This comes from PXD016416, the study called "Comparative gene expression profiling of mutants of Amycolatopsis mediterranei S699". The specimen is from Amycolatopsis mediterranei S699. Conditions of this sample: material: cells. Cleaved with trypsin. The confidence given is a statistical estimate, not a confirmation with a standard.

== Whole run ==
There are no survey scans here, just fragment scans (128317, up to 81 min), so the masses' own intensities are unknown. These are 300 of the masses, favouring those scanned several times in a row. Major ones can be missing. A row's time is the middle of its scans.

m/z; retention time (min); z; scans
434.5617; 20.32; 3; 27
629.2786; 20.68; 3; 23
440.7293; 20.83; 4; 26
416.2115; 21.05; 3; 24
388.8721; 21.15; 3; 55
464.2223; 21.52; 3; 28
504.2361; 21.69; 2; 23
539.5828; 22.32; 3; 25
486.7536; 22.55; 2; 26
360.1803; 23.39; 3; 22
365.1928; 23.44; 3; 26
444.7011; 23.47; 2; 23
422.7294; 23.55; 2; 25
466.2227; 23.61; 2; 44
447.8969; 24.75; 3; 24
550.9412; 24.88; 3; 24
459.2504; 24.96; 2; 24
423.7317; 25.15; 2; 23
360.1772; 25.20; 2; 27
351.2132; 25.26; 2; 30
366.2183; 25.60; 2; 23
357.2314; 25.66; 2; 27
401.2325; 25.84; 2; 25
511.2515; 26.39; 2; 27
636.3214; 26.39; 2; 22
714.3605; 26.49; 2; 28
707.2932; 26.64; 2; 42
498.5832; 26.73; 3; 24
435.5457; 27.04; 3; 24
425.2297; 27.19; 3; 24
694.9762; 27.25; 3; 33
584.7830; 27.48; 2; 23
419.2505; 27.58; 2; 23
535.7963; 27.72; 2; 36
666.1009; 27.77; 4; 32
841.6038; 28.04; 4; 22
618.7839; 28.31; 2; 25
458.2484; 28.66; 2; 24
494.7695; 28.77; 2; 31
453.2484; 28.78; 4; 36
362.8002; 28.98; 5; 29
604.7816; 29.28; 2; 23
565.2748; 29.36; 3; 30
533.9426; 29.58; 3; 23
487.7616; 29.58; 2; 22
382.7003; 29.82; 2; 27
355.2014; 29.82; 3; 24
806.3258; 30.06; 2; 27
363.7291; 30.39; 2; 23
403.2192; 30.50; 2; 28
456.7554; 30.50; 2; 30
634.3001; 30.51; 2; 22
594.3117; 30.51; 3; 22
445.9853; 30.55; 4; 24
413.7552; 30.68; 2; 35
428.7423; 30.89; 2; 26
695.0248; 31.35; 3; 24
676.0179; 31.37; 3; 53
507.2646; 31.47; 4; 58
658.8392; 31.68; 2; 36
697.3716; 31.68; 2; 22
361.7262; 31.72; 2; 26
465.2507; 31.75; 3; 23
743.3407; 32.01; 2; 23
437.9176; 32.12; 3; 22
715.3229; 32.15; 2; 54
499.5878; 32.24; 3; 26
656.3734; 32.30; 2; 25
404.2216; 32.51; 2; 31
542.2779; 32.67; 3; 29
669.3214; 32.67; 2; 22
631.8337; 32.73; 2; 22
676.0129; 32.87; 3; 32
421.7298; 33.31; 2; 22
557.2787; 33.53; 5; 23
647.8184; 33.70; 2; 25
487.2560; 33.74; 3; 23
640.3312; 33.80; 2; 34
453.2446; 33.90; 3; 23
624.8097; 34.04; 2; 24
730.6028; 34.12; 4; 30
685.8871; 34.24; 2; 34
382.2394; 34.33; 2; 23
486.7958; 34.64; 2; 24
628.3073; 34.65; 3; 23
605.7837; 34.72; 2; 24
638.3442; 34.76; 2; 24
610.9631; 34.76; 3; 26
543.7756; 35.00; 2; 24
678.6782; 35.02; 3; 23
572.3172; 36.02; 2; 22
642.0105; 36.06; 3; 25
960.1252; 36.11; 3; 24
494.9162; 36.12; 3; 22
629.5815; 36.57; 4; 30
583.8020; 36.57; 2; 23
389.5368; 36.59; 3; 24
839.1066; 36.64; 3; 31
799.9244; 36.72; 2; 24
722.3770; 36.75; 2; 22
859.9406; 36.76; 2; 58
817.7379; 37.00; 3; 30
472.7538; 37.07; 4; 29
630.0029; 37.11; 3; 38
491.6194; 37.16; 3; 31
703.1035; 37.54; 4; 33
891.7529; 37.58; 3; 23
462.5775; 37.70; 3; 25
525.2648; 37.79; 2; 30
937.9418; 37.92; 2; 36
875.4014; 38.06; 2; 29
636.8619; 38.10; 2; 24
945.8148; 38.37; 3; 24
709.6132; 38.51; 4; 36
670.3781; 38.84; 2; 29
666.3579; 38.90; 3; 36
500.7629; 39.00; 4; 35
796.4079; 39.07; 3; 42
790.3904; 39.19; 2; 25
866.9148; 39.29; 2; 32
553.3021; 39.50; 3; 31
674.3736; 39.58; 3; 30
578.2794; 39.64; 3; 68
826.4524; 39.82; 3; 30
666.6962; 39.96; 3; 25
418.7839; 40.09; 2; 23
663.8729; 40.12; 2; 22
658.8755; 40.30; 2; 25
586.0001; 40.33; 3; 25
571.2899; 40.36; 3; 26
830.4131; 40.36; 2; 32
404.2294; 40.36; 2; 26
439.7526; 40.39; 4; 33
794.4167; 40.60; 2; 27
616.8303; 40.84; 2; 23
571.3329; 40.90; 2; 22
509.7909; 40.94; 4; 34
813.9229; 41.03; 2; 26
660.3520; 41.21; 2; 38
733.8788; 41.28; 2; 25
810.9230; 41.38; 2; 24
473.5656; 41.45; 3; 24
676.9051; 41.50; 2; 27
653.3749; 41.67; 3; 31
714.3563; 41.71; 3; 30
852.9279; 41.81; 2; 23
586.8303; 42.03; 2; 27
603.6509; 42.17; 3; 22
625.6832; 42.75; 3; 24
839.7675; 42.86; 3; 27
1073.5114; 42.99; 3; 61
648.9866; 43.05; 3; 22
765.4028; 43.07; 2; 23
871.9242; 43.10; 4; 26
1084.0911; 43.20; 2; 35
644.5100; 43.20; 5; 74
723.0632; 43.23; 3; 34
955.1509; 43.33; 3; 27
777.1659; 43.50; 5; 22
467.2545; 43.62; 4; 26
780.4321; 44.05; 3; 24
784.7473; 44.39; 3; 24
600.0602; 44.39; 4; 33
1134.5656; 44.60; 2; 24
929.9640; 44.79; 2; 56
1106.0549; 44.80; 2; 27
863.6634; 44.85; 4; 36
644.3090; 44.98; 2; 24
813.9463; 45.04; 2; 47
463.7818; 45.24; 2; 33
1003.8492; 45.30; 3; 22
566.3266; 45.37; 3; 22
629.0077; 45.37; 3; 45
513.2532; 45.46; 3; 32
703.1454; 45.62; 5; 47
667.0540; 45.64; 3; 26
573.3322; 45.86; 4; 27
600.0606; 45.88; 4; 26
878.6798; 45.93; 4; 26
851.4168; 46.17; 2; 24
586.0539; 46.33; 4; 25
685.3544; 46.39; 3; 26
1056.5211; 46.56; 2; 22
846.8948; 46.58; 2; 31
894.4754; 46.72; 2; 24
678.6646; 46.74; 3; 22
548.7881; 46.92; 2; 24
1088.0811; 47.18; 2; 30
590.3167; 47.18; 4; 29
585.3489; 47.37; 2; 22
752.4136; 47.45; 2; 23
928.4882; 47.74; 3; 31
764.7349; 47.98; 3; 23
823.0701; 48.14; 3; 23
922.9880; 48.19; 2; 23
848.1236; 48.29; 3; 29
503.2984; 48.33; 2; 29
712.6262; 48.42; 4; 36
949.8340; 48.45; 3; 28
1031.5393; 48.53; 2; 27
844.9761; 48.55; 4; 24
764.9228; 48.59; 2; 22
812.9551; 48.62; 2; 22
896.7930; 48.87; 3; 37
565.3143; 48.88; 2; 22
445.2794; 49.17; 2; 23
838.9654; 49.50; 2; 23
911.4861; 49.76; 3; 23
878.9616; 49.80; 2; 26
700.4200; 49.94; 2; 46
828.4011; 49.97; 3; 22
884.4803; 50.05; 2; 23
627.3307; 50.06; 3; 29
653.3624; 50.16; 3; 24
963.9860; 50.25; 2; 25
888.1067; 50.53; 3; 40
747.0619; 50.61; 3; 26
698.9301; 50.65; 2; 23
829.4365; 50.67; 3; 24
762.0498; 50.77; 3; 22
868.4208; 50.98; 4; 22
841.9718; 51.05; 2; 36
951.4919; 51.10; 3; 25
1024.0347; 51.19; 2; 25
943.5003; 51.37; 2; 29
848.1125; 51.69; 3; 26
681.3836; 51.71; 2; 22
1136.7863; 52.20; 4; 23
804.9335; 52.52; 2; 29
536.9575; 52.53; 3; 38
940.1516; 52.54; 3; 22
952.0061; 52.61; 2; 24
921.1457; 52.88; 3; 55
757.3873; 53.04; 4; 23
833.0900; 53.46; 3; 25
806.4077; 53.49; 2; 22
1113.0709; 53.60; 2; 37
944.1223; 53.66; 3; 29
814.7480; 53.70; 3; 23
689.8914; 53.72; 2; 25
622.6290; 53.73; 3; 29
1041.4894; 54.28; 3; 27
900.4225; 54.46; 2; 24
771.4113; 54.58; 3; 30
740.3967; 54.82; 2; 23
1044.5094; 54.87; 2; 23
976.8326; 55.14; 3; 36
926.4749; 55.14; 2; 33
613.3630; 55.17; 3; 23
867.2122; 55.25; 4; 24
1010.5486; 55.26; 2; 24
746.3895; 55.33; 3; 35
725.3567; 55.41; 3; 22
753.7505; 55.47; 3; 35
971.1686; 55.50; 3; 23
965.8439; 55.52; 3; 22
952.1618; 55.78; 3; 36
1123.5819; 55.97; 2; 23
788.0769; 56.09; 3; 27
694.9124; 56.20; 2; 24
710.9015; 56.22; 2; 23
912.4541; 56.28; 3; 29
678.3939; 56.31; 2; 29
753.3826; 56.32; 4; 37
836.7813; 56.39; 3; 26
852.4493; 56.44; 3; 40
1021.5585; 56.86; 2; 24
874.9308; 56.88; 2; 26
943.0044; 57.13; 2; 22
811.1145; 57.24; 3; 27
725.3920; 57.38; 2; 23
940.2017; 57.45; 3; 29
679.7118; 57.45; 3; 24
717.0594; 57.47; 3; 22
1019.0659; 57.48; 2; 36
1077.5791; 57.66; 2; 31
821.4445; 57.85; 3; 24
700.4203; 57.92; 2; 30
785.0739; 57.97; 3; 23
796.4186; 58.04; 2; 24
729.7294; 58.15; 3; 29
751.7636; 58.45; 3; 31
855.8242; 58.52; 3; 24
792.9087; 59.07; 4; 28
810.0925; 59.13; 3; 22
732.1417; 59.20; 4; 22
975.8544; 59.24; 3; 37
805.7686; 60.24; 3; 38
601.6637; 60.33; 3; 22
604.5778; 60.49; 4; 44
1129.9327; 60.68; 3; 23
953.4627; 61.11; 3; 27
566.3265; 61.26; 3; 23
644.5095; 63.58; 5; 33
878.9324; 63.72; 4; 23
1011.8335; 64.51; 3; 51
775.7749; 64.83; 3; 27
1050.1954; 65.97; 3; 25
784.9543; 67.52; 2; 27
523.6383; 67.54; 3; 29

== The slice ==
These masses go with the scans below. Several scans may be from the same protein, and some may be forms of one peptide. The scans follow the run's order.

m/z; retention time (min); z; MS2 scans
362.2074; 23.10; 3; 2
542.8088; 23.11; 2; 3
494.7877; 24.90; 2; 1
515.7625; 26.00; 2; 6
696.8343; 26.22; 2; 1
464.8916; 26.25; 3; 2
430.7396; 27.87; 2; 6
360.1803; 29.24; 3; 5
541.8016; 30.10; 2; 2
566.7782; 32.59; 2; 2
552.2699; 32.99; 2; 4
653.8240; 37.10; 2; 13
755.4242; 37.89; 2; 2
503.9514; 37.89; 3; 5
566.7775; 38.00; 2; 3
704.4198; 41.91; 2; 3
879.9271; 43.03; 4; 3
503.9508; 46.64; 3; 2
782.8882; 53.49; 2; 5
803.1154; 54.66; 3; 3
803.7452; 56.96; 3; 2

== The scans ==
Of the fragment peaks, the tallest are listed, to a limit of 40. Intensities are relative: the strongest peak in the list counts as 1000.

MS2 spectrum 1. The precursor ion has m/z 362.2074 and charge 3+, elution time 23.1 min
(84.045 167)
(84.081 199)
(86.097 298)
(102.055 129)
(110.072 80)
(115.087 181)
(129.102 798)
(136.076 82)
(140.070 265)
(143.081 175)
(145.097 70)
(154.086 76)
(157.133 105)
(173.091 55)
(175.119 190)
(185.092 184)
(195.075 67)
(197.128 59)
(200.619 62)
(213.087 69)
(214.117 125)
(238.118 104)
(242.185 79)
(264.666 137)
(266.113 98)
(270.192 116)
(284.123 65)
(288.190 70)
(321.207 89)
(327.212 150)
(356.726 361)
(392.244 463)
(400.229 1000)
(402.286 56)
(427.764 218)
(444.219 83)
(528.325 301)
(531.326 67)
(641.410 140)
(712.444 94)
Possible identities: {"ETAAALKPQR": "very high"}
Protein: Transmembrane protein (RAM_45270, A0A9R0P730)
Peak identities:
ion	m/z
Imm-E-H2O	84.045
Imm-K-NH3	84.081
Imm-L/I	86.097
a1	102.055
internal AA-CO	115.087
internal AA	143.081
internal TA-CO	145.097
internal TA	173.091
y1	175.119
y3++	200.619
b2-H2O	213.087
internal AAA	214.117
internal LK	242.185
y4++	264.666
b3-H2O	284.123
y5++	321.207
y6++	356.726
y7++	392.244
y3	400.229
y8++	427.764
y4	528.325
y5	641.410
y6	712.444

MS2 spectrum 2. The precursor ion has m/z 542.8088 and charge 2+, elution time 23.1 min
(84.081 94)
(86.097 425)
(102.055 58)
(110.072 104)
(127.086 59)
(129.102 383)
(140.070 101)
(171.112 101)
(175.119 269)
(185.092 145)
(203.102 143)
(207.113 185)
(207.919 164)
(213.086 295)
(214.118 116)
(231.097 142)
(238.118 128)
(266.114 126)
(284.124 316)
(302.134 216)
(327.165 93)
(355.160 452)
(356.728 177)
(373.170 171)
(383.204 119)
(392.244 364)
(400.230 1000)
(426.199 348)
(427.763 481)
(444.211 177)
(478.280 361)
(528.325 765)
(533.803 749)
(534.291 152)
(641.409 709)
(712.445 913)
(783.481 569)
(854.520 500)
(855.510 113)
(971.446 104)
Same neutral mass as scan 1, in a different charge state and at about the same time. The peaks in common include scan 1's y1, y3, y4, y5, y6, y6++, y7++ and y8++.
Possible identities: {"ETAAALKPQR": "very high"}
Protein: Transmembrane protein (RAM_45270, A0A9R0P730)
Peak identities:
ion	m/z
Imm-K-NH3	84.081
Imm-L/I	86.097
a1	102.055
y1	175.119
a2	203.102
b2-H2O	213.086
internal AAA	214.118
b2	231.097
b3-H2O	284.124
b3	302.134
b4-H2O	355.160
y6++	356.728
b4	373.170
y3-NH3	383.204
y7++	392.244
y3	400.230
b5-H2O	426.199
y8++	427.763
b5	444.211
y4	528.325
parent-H2O++	533.803
parent-NH3++	534.291
y5	641.409
y6	712.445
y7	783.481
y8	854.520

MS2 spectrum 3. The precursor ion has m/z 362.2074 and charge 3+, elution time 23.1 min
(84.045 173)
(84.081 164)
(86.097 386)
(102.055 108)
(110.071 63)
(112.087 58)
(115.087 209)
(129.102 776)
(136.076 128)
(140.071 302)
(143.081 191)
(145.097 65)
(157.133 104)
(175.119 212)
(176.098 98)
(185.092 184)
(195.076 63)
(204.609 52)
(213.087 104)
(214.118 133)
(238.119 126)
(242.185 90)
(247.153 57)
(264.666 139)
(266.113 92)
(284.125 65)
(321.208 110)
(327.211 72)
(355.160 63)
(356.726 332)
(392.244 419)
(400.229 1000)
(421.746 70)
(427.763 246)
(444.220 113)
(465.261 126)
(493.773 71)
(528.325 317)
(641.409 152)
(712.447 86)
The same precursor as scan 1 and at about the same time. Recurring here: scan 1's y4, y4++, y5, y5++, y6, y6++, y7++ and y8++.
Possible identities: {"ETAAALKPQR": "very high"}
Protein: Transmembrane protein (RAM_45270, A0A9R0P730)
Peak identities:
ion	m/z
Imm-E-H2O	84.045
Imm-K-NH3	84.081
Imm-L/I	86.097
a1	102.055
Imm-R-NH3	112.087
internal AA-CO	115.087
internal AA	143.081
y1	175.119
b2-H2O	213.087
internal AAA	214.118
internal LK	242.185
y4++	264.666
b3-H2O	284.125
y5++	321.208
b4-H2O	355.160
y6++	356.726
y7++	392.244
y3	400.229
y8++	427.763
y4	528.325
y5	641.409
y6	712.447

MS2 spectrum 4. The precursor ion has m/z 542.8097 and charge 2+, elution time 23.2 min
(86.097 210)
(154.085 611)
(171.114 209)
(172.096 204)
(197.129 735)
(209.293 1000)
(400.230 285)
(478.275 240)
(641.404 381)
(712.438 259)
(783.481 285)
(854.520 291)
The same precursor as scan 2 and at about the same time. Shared peaks include that scan's y3, y5, y6, y7 and y8.
Possible identities: {"ETAAALKPQR": "very high"}
Protein: Transmembrane protein (RAM_45270, A0A9R0P730)
Peak identities:
ion	m/z
Imm-L/I	86.097
y3	400.230
y5	641.404
y6	712.438
y7	783.481
y8	854.520

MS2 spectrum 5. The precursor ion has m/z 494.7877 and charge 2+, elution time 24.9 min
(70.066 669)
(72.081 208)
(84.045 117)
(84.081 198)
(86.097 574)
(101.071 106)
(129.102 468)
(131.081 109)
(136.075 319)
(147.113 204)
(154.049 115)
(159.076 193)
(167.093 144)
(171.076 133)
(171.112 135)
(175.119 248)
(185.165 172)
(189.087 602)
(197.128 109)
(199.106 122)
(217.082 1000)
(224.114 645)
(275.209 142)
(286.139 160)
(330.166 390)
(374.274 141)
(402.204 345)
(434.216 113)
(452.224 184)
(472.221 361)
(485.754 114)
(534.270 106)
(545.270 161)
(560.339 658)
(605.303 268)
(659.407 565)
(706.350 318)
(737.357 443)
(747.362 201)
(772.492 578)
Possible identities: {"SELVGEVKK": "very high"}
Protein: Transmembrane protein (RAM_45270, A0A9R0P730)
Peak identities:
ion	m/z
Imm-V	72.081
Imm-E-H2O	84.045
Imm-K-NH3	84.081
Imm-L/I	86.097
y1-H2O	129.102
y1	147.113
a2	189.087
b2	217.082
y2	275.209
internal VGE	286.139
b3	330.166
y3	374.274
y5	560.339
y6	659.407
y7	772.492

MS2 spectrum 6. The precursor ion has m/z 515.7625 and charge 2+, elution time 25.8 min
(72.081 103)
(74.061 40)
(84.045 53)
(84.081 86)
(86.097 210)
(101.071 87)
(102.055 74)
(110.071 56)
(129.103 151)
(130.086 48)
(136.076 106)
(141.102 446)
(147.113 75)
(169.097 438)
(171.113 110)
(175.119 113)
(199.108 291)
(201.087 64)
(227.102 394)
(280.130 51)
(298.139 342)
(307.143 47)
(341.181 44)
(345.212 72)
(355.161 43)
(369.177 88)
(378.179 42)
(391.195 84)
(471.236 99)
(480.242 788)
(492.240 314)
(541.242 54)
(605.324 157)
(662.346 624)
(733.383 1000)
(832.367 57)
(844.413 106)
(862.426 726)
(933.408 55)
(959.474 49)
Possible identities: {"APEAGLTTRD": "very high"}
Protein: Transmembrane protein (RAM_45270, A0A9R0P730)
Peak identities:
ion	m/z
Imm-T	74.061
Imm-E-H2O	84.045
Imm-L/I	86.097
Imm-E	102.055
a2	141.102
b2	169.097
internal GL	171.113
internal PE-CO	199.108
internal EA	201.087
internal PE	227.102
b3-H2O	280.130
b3	298.139
a4	341.181
internal PEAG	355.161
b4	369.177
y3	391.195
y9-H2O++	471.236
y9++	480.242
y4	492.240
y5	605.324
y6	662.346
y7	733.383
y8-H2O	844.413
y8	862.426
y9	959.474

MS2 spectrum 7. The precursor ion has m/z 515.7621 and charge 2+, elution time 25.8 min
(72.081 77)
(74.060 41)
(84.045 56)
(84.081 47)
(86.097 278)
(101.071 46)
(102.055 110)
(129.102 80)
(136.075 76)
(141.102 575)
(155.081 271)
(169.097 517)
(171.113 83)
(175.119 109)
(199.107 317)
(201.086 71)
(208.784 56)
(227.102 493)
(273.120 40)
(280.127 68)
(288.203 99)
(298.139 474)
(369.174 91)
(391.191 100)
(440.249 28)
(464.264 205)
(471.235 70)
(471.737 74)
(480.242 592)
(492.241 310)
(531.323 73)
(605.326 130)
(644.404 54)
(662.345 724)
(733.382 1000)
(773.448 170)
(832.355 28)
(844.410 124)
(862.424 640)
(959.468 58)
The same precursor as scan 6 and at about the same time. Recurring here: scan 6's y3, y4, y5, y6, y7, y8, y9 and y9++.
Possible identities: {"APEAGLTTRD": "very high"}
Protein: Transmembrane protein (RAM_45270, A0A9R0P730)
Peak identities:
ion	m/z
Imm-T	74.060
Imm-E-H2O	84.045
Imm-L/I	86.097
Imm-E	102.055
a2	141.102
b2	169.097
internal GL	171.113
internal PE-CO	199.107
internal EA	201.086
internal PE	227.102
y2-NH3	273.120
b3-H2O	280.127
b3	298.139
b4	369.174
y3	391.191
y9-H2O++	471.235
y9-H2O++ M+1	471.737
y9++	480.242
y4	492.241
y5	605.326
y6	662.345
y7	733.382
y8-H2O	844.410
y8	862.424
y9	959.468

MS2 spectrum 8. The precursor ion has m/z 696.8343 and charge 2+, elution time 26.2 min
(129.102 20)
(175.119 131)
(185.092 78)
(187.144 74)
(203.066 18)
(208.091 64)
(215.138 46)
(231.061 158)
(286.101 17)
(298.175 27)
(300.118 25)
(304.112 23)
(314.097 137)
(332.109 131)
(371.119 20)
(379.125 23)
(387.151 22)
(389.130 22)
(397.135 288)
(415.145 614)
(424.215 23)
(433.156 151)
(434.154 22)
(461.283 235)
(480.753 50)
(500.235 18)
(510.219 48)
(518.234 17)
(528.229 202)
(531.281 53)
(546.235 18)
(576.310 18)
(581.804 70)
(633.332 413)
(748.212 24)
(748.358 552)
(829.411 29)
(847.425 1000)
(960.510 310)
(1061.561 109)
Possible identities: {"DTDTLVDMANGLK": "moderate", "DDTTLVDMANGLK": "very low"}
Protein: Sugar ABC transporter periplasmic protein (RAM_05860, A0A9R0NS80), if the peptide is right
Peak identities, taking the likeliest candidate:
ion	m/z
y1-H2O	129.102
internal TL-CO	187.144
internal TL	215.138
a3	304.112
b3-H2O	314.097
b3	332.109
b4-H2O	415.145
y8++	424.215
b4	433.156
y9++	480.753
b5-H2O	528.229
y10++	531.281
b5	546.235
y6	633.332
y7	748.358
y8-H2O	829.411
y8	847.425
y9	960.510
y10	1061.561

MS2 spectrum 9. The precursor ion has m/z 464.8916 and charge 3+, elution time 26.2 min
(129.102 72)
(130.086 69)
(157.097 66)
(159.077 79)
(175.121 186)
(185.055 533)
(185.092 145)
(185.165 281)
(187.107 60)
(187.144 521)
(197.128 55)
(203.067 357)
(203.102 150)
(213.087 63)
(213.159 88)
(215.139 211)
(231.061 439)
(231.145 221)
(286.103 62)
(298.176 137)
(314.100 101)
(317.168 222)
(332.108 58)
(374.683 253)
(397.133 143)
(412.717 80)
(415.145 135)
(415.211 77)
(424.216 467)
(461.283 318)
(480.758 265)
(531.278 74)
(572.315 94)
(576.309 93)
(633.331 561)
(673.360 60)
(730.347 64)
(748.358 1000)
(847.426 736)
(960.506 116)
Possible identities: {"DTDTLVDMANGLK": "moderate"}
Protein: Sugar ABC transporter periplasmic protein (RAM_05860, A0A9R0NS80), if the peptide is right
Peak identities:
ion	m/z
y1-H2O	129.102
y1-NH3	130.086
internal LV-CO	185.165
internal LV	213.159
y6++	317.168
b3	332.108
y7++	374.683
b4-H2O	415.145
y8-H2O++	415.211
y8++	424.216
y9++	480.758
y10++	531.278
y6	633.331
y7-H2O	730.347
y7	748.358
y8	847.426
y9	960.506

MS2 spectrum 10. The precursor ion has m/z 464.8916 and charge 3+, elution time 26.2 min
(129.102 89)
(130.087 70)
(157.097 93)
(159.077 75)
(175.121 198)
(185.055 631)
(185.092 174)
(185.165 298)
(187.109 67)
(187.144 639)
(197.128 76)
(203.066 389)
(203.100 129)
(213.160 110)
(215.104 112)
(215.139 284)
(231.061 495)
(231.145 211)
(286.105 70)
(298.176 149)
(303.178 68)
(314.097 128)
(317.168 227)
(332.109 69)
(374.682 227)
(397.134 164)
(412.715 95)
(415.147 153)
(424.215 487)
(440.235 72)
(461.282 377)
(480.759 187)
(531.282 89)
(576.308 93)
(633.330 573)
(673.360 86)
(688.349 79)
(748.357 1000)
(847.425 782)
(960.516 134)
Possible identities: {"DTDTLVDMANGLK": "moderate"}
Protein: Sugar ABC transporter periplasmic protein (RAM_05860, A0A9R0NS80), if the peptide is right
Peak identities:
ion	m/z
y1-H2O	129.102
y1-NH3	130.087
internal TL-CO	187.144
internal TL-H2O	197.128
internal TL	215.139
b3-H2O	314.097
y6++	317.168
b3	332.109
y7++	374.682
b4-H2O	415.147
y8++	424.215
y9++	480.759
y10++	531.282
y6	633.330
y7	748.357
y8	847.425
y9	960.516

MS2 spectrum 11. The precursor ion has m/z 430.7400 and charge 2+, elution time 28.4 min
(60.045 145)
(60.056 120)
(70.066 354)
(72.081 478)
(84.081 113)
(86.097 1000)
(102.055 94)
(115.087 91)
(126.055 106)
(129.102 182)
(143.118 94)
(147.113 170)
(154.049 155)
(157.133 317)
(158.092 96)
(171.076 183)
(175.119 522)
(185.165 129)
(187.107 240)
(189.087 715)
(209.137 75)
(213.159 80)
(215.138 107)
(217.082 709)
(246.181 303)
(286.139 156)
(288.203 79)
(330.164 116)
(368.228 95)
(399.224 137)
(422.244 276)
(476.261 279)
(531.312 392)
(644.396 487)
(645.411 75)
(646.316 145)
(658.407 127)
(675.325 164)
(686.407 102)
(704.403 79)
Possible identities: {"SELVGEVK": "low"}
Protein: Transmembrane protein (RAM_45270, A0A9R0P730), if the peptide is right
Peak identities:
ion	m/z
a1	60.045
Imm-V	72.081
Imm-K-NH3	84.081
Imm-L/I	86.097
Imm-E	102.055
y1-H2O	129.102
y1	147.113
internal LV-CO	185.165
a2	189.087
internal LV	213.159
b2	217.082
y2	246.181
internal VGE	286.139
b3	330.164
internal ELVG	399.224
y5	531.312
y6	644.396

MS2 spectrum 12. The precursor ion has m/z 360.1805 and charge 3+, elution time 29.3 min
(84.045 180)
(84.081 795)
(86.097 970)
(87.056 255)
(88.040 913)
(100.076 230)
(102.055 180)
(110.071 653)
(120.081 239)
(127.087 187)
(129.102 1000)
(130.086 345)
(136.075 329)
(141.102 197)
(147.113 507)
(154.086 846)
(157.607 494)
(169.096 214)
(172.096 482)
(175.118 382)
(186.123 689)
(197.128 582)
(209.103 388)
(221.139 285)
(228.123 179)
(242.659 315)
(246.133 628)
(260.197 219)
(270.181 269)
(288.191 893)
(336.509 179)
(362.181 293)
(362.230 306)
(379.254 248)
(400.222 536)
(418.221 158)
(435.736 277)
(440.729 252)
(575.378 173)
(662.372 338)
Possible identities: not identified

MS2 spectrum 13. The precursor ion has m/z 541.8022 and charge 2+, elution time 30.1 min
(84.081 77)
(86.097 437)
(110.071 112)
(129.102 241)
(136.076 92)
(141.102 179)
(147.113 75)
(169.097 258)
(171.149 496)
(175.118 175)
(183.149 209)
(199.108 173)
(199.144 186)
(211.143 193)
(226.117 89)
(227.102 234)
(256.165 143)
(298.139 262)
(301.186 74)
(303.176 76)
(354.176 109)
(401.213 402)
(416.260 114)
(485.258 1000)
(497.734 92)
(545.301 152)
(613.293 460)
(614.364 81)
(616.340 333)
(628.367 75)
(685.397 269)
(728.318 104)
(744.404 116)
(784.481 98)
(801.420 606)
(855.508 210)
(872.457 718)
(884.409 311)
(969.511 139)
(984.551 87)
Possible identities: {"LPAGQAELAGR": "very high"}
Protein: Uncharacterized protein (RAM_03630, A0A9R0NRD3)
Peak identities:
ion	m/z
Imm-L/I	86.097
internal PA-CO	141.102
internal PA	169.097
y1	175.118
a2	183.149
b2	211.143
internal PAG	226.117
y3	303.176
internal PAGQ	354.176
y8++	401.213
y4	416.260
y10++	485.258
y5	545.301
y6	616.340
y7	744.404
y8	801.420
y9	872.457
y10	969.511

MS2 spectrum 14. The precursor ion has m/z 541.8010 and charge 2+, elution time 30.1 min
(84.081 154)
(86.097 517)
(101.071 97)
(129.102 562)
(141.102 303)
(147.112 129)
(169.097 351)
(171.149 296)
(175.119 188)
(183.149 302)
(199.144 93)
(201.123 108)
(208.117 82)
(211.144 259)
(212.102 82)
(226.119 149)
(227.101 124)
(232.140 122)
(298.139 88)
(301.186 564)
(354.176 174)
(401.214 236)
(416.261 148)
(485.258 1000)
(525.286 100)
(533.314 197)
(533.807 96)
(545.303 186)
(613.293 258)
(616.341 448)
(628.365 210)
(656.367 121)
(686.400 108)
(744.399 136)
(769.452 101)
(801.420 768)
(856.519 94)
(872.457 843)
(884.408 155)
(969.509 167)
Same precursor as scan 13 and at about the same time. The peaks in common include scan 13's y5, y6, y7, y8, y8++, y9, y10 and y10++.
Possible identities: {"LPAGQAELAGR": "very high"}
Protein: Uncharacterized protein (RAM_03630, A0A9R0NRD3)
Peak identities:
ion	m/z
Imm-L/I	86.097
Imm-Q	101.071
internal PA-CO	141.102
internal PA	169.097
y1	175.119
a2	183.149
b2	211.144
internal PAG	226.119
y2	232.140
internal PAGQ	354.176
y8++	401.214
y4	416.261
y10++	485.258
y5	545.303
y6	616.341
y7	744.399
y8	801.420
y9	872.457
y10	969.509

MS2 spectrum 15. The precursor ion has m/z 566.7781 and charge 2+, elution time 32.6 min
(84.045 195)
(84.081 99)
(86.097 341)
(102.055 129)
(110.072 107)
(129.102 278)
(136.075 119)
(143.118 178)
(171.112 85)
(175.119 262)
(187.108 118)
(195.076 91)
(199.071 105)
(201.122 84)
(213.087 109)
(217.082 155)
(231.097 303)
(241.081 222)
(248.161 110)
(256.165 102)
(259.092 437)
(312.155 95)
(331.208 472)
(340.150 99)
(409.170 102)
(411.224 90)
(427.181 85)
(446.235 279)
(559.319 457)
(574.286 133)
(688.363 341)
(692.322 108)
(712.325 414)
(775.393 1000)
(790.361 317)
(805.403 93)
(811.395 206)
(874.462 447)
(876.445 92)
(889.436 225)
Possible identities: {"EEVSELDGVR": "very high"}
Protein: Metal-binding protein (RAM_35390, A0A9R0UC56)
Peak identities:
ion	m/z
Imm-E-H2O	84.045
Imm-L/I	86.097
a1	102.055
y1	175.119
internal VS	187.108
internal SE-H2O	199.071
internal SE	217.082
a2	231.097
b2-H2O	241.081
b2	259.092
y3	331.208
b3-H2O	340.150
b4-H2O	427.181
y4	446.235
y5	559.319
y6	688.363
y7	775.393
y8	874.462

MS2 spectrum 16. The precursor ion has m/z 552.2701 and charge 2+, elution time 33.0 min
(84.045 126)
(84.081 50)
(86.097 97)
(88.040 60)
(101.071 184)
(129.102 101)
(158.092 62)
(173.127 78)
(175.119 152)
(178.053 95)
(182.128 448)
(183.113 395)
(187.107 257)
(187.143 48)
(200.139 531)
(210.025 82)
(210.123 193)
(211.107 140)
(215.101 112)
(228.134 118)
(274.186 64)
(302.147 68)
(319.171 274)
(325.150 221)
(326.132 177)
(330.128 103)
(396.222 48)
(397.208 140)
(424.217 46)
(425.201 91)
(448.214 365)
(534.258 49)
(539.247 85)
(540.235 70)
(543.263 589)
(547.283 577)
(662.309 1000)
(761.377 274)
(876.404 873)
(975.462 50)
Possible identities: {"QVDVDVESGR": "very high"}
Protein: Metal-binding protein (RAM_35390, A0A9R0UC56)
Peak identities:
ion	m/z
Imm-E-H2O	84.045
Imm-D	88.040
a1	101.071
y1-NH3	158.092
y1	175.119
internal VD-CO	187.107
a2	200.139
b2-H2O	210.123
b2-NH3	211.107
internal VD	215.101
b2	228.134
y3-NH3	302.147
y3	319.171
b3-H2O	325.150
b3-NH3	326.132
internal DVD	330.128
b4-H2O	424.217
b4-NH3	425.201
y4	448.214
b5-H2O	539.247
parent-H2O++	543.263
y5	547.283
y6	662.309
y7	761.377
y8	876.404

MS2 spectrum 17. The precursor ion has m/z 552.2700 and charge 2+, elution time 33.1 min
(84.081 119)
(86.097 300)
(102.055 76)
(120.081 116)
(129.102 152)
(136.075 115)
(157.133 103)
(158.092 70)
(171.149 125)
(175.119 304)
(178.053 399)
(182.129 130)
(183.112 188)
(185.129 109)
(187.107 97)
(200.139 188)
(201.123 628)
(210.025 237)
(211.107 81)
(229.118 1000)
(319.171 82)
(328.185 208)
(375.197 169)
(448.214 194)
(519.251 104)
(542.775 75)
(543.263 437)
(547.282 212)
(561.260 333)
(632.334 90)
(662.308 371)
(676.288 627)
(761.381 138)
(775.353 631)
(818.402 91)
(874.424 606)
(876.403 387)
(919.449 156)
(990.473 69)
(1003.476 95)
The same precursor as scan 16 and at about the same time. The peaks in common include scan 16's y1, y3, y4, y5, y6, y7 and y8.
Possible identities: {"QVDVDVESGR": "very high"}
Protein: Metal-binding protein (RAM_35390, A0A9R0UC56)
Peak identities:
ion	m/z
Imm-E	102.055
y1-NH3	158.092
y1	175.119
a2	200.139
b2-NH3	211.107
y3	319.171
y4	448.214
parent-H2O++	543.263
y5	547.282
y6	662.308
y7	761.381
y8	876.403

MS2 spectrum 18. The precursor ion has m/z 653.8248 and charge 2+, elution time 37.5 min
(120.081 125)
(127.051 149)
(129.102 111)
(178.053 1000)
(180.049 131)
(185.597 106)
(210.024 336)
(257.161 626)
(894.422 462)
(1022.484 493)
Possible identities: no reliable match

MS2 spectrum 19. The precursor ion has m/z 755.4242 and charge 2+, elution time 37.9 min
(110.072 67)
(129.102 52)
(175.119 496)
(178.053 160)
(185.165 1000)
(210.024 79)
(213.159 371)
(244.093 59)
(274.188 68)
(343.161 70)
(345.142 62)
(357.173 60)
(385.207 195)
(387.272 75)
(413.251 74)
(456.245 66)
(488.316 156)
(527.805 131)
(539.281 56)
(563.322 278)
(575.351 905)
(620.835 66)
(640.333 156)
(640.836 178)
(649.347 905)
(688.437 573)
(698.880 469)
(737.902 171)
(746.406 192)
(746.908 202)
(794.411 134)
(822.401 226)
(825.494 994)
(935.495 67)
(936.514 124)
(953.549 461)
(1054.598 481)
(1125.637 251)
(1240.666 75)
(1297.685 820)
Possible identities: {"LVGDATQHISTLVR": "very high"}
Protein: Transmembrane protein (RAM_45270, A0A9R0P730)
Peak identities:
ion	m/z
Imm-H	110.072
y1	175.119
a2	185.165
b2	213.159
internal GDA	244.093
y2	274.188
internal VGDA	343.161
internal GDAT	345.142
b4	385.207
y3	387.272
y7++	413.251
b5	456.245
y4	488.316
y9++	527.805
b6-H2O	539.281
y10++	563.322
y5	575.351
y11++	620.835
y12-NH3++	640.836
y12++	649.347
y6	688.437
y13++	698.880
parent-NH3++	746.908
y7	825.494
b9	935.495
y8	953.549
y9	1054.598
y10	1125.637
y11	1240.666
y12	1297.685

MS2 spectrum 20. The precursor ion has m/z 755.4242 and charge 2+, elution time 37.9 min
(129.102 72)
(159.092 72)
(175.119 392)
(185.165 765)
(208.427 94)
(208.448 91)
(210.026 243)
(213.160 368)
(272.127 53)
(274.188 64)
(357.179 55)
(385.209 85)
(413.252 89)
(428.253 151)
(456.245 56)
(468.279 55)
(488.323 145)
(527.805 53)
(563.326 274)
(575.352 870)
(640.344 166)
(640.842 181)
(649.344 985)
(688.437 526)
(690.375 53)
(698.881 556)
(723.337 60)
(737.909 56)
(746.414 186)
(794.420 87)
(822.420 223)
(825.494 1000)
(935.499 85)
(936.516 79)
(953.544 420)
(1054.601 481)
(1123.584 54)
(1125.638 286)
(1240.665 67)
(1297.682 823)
Same precursor as scan 19 and at about the same time. Recurring here: scan 19's y9, y9++, y10, y10++, y11, y12, y12++ and y13++.
Possible identities: {"LVGDATQHISTLVR": "very high"}
Protein: Transmembrane protein (RAM_45270, A0A9R0P730)
Peak identities:
ion	m/z
y1	175.119
a2	185.165
b2	213.160
y2	274.188
b4	385.209
y7++	413.252
a5	428.253
b5	456.245
y8-H2O++	468.279
y4	488.323
y9++	527.805
y10++	563.326
y5	575.352
y12-H2O++	640.344
y12-NH3++	640.842
y12++	649.344
y6	688.437
y13-NH3++	690.375
y13++	698.881
parent-H2O++	746.414
a8	794.420
b8	822.420
y7	825.494
b9	935.499
y8-NH3	936.516
y8	953.544
y9	1054.601
b11	1123.584
y10	1125.638
y11	1240.665
y12	1297.682

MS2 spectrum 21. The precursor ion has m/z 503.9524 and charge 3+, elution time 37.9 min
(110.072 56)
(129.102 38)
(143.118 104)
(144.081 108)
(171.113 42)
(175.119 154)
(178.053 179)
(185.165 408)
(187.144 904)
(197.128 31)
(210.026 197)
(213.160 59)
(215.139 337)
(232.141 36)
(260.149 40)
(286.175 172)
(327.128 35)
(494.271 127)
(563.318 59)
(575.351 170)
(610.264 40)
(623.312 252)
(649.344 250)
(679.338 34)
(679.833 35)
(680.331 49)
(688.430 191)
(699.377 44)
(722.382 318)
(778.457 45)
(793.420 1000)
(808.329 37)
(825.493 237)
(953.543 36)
The same neutral mass as scan 19, in a different charge state and at about the same time. Recurring here: that scan's b2, y1, y5, y6, y7, y8, y10++ and y12++.
Possible identities: {"LVGDATQHISTLVR": "very high"}
Protein: Transmembrane protein (RAM_45270, A0A9R0P730)
Peak identities:
ion	m/z
Imm-H	110.072
y1	175.119
a2	185.165
b2	213.160
y10++	563.318
y5	575.351
y12++	649.344
y6	688.430
y7	825.493
y8	953.543
Probable second peptide in the scan: TLAVETFAR (2+, m/z 504.28): b2 215.139, b3 286.175, y4 494.271, y5 623.312, y6 722.382, y7 793.420

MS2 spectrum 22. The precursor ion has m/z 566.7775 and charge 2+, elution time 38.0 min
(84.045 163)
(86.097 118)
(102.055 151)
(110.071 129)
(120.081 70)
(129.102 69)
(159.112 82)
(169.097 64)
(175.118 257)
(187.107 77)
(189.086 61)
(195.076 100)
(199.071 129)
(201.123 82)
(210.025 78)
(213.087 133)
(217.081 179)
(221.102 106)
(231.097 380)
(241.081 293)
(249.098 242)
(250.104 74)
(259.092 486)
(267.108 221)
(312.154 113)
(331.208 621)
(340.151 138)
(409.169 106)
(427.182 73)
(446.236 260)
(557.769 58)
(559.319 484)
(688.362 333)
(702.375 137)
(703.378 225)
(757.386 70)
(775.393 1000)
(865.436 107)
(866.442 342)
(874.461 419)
The same precursor as scan 15, but 5 min later. Shared peaks include that scan's b2, y1, y3, y4, y5, y6, y7 and y8.
Possible identities: {"EEVSELDGVR": "very high"}
Protein: Metal-binding protein (RAM_35390, A0A9R0UC56)
Peak identities:
ion	m/z
Imm-E-H2O	84.045
Imm-L/I	86.097
a1	102.055
internal VS-CO	159.112
internal VS-H2O	169.097
y1	175.118
internal VS	187.107
internal SE-CO	189.086
internal SE-H2O	199.071
internal SE	217.081
a2	231.097
b2-H2O	241.081
b2	259.092
y3	331.208
b3-H2O	340.151
b4-H2O	427.182
y4	446.236
parent-H2O++	557.769
y5	559.319
y6	688.362
y7-H2O	757.386
y7	775.393
y8	874.461

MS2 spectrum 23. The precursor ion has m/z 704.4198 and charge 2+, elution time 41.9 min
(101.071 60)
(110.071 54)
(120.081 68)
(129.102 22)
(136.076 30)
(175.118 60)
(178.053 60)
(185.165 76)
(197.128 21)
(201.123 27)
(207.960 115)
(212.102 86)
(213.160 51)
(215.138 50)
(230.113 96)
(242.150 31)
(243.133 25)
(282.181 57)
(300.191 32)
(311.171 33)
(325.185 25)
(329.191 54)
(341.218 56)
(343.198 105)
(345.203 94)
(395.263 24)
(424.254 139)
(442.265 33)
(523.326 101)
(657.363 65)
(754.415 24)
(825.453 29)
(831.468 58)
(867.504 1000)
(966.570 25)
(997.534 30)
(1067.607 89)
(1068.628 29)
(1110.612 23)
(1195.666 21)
Possible identities: {"VLQTVPLPQVSAR": "high"}
Peak identities:
ion	m/z
Imm-Q	101.071
y1	175.118
a2	185.165
internal VP	197.128
internal TV	201.123
internal QT-H2O	212.102
b2	213.160
internal QT	230.113
internal LQ	242.150
internal PQV	325.185
y6++	329.191
b3	341.218
internal LQT	343.198
b4-H2O	424.254
b4	442.265
b5-H2O	523.326
y6	657.363
y8	867.504
y9	966.570
y10	1067.607
y11	1195.666

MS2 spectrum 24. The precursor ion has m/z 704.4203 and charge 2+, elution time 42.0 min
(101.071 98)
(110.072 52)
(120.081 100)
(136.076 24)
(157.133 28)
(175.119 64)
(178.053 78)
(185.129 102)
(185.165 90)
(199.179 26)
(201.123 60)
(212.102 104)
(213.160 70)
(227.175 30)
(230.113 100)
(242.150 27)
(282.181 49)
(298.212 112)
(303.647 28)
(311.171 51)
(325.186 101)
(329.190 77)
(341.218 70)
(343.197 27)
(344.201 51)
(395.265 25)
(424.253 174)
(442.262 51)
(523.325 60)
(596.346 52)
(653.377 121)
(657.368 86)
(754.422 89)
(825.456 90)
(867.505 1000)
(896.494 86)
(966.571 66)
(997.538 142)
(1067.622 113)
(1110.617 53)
Possible identities: {"ALIITAATGPVAPGR": "very high"}
Protein: UDP-glucose 4-epimerase (RAM_21195, A0A9R0U9E6)
Peak identities:
ion	m/z
a2	157.133
y1	175.119
b2	185.129
internal ATG-H2O	212.102
internal ATG	230.113
b3	298.212
internal GPVA	325.186
y3	329.190
y6	596.346
y7	653.377
y8	754.422
y9	825.456
y10	896.494
y11	997.538
y12	1110.617
Probable second peptide in the scan: VLQTVPLPQVSAR (2+, m/z 704.42): b2 213.160, b3 341.218, b4 442.262, y6 657.368, y8 867.505, y9 966.571, y10 1067.622

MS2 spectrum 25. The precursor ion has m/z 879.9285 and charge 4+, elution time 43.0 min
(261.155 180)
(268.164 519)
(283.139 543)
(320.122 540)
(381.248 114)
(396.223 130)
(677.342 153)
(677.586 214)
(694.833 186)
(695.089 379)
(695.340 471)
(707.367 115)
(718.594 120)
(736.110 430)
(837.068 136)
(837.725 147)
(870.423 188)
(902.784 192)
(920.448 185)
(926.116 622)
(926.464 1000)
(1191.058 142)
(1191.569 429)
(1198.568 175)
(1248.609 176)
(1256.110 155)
Possible identities: no confident match

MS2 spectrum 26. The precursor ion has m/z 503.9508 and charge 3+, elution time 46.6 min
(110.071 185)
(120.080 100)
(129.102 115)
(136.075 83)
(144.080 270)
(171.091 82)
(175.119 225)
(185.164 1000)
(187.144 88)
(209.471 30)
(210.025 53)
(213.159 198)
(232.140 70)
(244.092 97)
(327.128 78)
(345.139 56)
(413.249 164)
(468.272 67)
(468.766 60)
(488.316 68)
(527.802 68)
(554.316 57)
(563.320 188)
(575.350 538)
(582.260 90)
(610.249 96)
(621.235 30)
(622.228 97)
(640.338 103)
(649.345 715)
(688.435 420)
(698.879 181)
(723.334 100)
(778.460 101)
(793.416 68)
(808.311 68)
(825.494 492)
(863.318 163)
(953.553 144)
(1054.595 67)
Same neutral mass as scan 19, in a different charge state, but 9 min later. Shared peaks include that scan's y7, y7++, y8, y9, y9++, y10++, y12++ and y13++.
Possible identities: {"LVGDATQHISTLVR": "very high"}
Protein: Transmembrane protein (RAM_45270, A0A9R0P730)
Peak identities:
ion	m/z
Imm-H	110.071
y1	175.119
a2	185.164
b2	213.159
internal GDA	244.092
internal GDAT	345.139
y7++	413.249
y8-H2O++	468.272
y8-NH3++	468.766
y4	488.316
y9++	527.802
y10-H2O++	554.316
y10++	563.320
y5	575.350
y12-H2O++	640.338
y12++	649.345
y6	688.435
y13++	698.879
y7	825.494
y8	953.553
y9	1054.595

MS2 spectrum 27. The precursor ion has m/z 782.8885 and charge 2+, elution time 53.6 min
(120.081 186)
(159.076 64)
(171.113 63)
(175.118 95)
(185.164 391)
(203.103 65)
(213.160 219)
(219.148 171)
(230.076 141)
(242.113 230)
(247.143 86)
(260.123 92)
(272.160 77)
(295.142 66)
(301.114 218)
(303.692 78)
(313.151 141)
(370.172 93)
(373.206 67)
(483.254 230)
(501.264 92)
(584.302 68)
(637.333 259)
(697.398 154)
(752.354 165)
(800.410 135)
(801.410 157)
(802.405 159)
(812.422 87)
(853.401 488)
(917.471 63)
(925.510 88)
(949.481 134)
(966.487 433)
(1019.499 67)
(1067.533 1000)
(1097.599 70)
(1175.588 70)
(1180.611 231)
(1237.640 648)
Possible identities: none found

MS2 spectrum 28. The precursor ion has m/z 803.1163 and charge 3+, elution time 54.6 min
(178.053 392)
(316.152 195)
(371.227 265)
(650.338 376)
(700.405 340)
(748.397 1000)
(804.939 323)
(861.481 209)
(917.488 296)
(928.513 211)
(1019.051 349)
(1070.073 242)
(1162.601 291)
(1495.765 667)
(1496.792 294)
Possible identities: {"LGVTSVELLPVHSFLDEPSLVR": "high"}
Protein: Glycogen debranching enzyme GlgX (RAM_13185, A0A9R0NV02)
Peak identities:
ion	m/z
internal SVE	316.152
b4	371.227
y11++	650.338
y6	700.405
y13++	748.397
y14++	804.939
y15++	861.481
y16-NH3++	917.488
y8	928.513
y18++	1019.051
y10	1162.601
y13	1495.765

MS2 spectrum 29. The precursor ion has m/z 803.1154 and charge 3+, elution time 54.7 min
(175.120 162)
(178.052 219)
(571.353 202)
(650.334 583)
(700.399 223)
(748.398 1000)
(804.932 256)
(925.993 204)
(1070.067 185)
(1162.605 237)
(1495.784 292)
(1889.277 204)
Same precursor as scan 28 and at about the same time. Recurring here: scan 28's y6, y10, y11++, y13, y13++ and y14++.
Possible identities: {"LGVTSVELLPVHSFLDEPSLVR": "high"}
Protein: Glycogen debranching enzyme GlgX (RAM_13185, A0A9R0NV02)
Peak identities:
ion	m/z
y1	175.120
y5	571.353
y11++	650.334
y6	700.399
y13++	748.398
y14++	804.932
y16++	925.993
y10	1162.605
y13	1495.784

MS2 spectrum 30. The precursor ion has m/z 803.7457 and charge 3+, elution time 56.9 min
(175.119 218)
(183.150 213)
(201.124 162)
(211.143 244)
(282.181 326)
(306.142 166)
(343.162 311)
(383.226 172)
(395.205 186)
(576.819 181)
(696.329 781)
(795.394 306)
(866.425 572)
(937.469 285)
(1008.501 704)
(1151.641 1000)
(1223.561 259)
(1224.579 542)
Possible identities: {"VTVTSDTPLTTDAVAAAVTEAGYR": "high"}
Protein: Metal-binding protein (RAM_35390, A0A9R0UC56)
Peak identities:
ion	m/z
y1	175.119
internal PL-CO	183.150
b2	201.124
internal PL	211.143
b3-H2O	282.181
b4-H2O	383.226
y3	395.205
y6	696.329
y7	795.394
y8	866.425
y9	937.469
y10	1008.501

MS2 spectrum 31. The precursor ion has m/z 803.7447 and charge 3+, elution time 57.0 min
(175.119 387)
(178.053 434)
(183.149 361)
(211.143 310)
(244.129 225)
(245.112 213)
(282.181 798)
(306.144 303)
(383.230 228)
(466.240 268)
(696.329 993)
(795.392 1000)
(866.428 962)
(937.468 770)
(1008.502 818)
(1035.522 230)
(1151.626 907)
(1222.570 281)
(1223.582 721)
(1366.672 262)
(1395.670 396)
Same precursor as scan 30 and at about the same time. Recurring here: scan 30's y1, y6, y7, y8, y9 and y10.
Possible identities: {"VTVTSDTPLTTDAVAAAVTEAGYR": "high"}
Protein: Metal-binding protein (RAM_35390, A0A9R0UC56)
Peak identities:
ion	m/z
y1	175.119
internal PL-CO	183.149
internal PL	211.143
b3-H2O	282.181
b4-H2O	383.230
y4	466.240
y6	696.329
y7	795.392
y8	866.428
y9	937.468
y10	1008.502

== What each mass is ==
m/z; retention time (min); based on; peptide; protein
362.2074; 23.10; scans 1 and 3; ETAAALKPQR; Transmembrane protein (A0A9R0P730)
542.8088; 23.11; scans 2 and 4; ETAAALKPQR; Transmembrane protein (A0A9R0P730)
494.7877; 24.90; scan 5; SELVGEVKK; Transmembrane protein (A0A9R0P730)
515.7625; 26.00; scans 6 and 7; APEAGLTTRD; Transmembrane protein (A0A9R0P730)
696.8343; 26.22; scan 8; DTDTLVDMANGLK (uncertain); Sugar ABC transporter periplasmic protein (A0A9R0NS80), if the peptide is right
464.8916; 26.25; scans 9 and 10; DTDTLVDMANGLK (uncertain); Sugar ABC transporter periplasmic protein (A0A9R0NS80), if the peptide is right
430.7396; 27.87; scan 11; SELVGEVK (only a guess); Transmembrane protein (A0A9R0P730), if the peptide is right
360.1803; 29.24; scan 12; not assigned; -
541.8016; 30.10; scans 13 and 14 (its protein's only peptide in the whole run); LPAGQAELAGR; Uncharacterized protein (A0A9R0NRD3) (rests on one peptide)
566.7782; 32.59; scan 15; EEVSELDGVR; Metal-binding protein (A0A9R0UC56)
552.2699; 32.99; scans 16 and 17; QVDVDVESGR; Metal-binding protein (A0A9R0UC56)
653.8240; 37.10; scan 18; not assigned; -
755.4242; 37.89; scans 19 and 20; LVGDATQHISTLVR; Transmembrane protein (A0A9R0P730)
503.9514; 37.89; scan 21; LVGDATQHISTLVR; Transmembrane protein (A0A9R0P730)
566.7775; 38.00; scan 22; EEVSELDGVR; Metal-binding protein (A0A9R0UC56)
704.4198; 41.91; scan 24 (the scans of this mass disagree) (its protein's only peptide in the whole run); ALIITAATGPVAPGR; UDP-glucose 4-epimerase (A0A9R0U9E6) (rests on one peptide)
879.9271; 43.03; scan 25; not assigned; -
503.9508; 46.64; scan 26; LVGDATQHISTLVR; Transmembrane protein (A0A9R0P730)
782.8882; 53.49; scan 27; not assigned; -
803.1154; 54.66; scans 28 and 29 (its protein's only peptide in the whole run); LGVTSVELLPVHSFLDEPSLVR; Glycogen debranching enzyme GlgX (A0A9R0NV02) (rests on one peptide)
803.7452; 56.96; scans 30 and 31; VTVTSDTPLTTDAVAAAVTEAGYR; Metal-binding protein (A0A9R0UC56)

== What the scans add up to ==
- Scans 1, 2, 3, 4, 5, 6, 7, 19, 20, 21 and 26: 4 peptides of Transmembrane protein (RAM_45270, A0A9R0P730). These scans cover residues 37-50, 58-66 and 144-163 of its 163 residues. Scan 11 may belong here too.
- Scans 15, 16, 17, 22, 30 and 31: 3 peptides of Metal-binding protein (RAM_35390, A0A9R0UC56). These scans cover residues 22-65 of its 68 residues.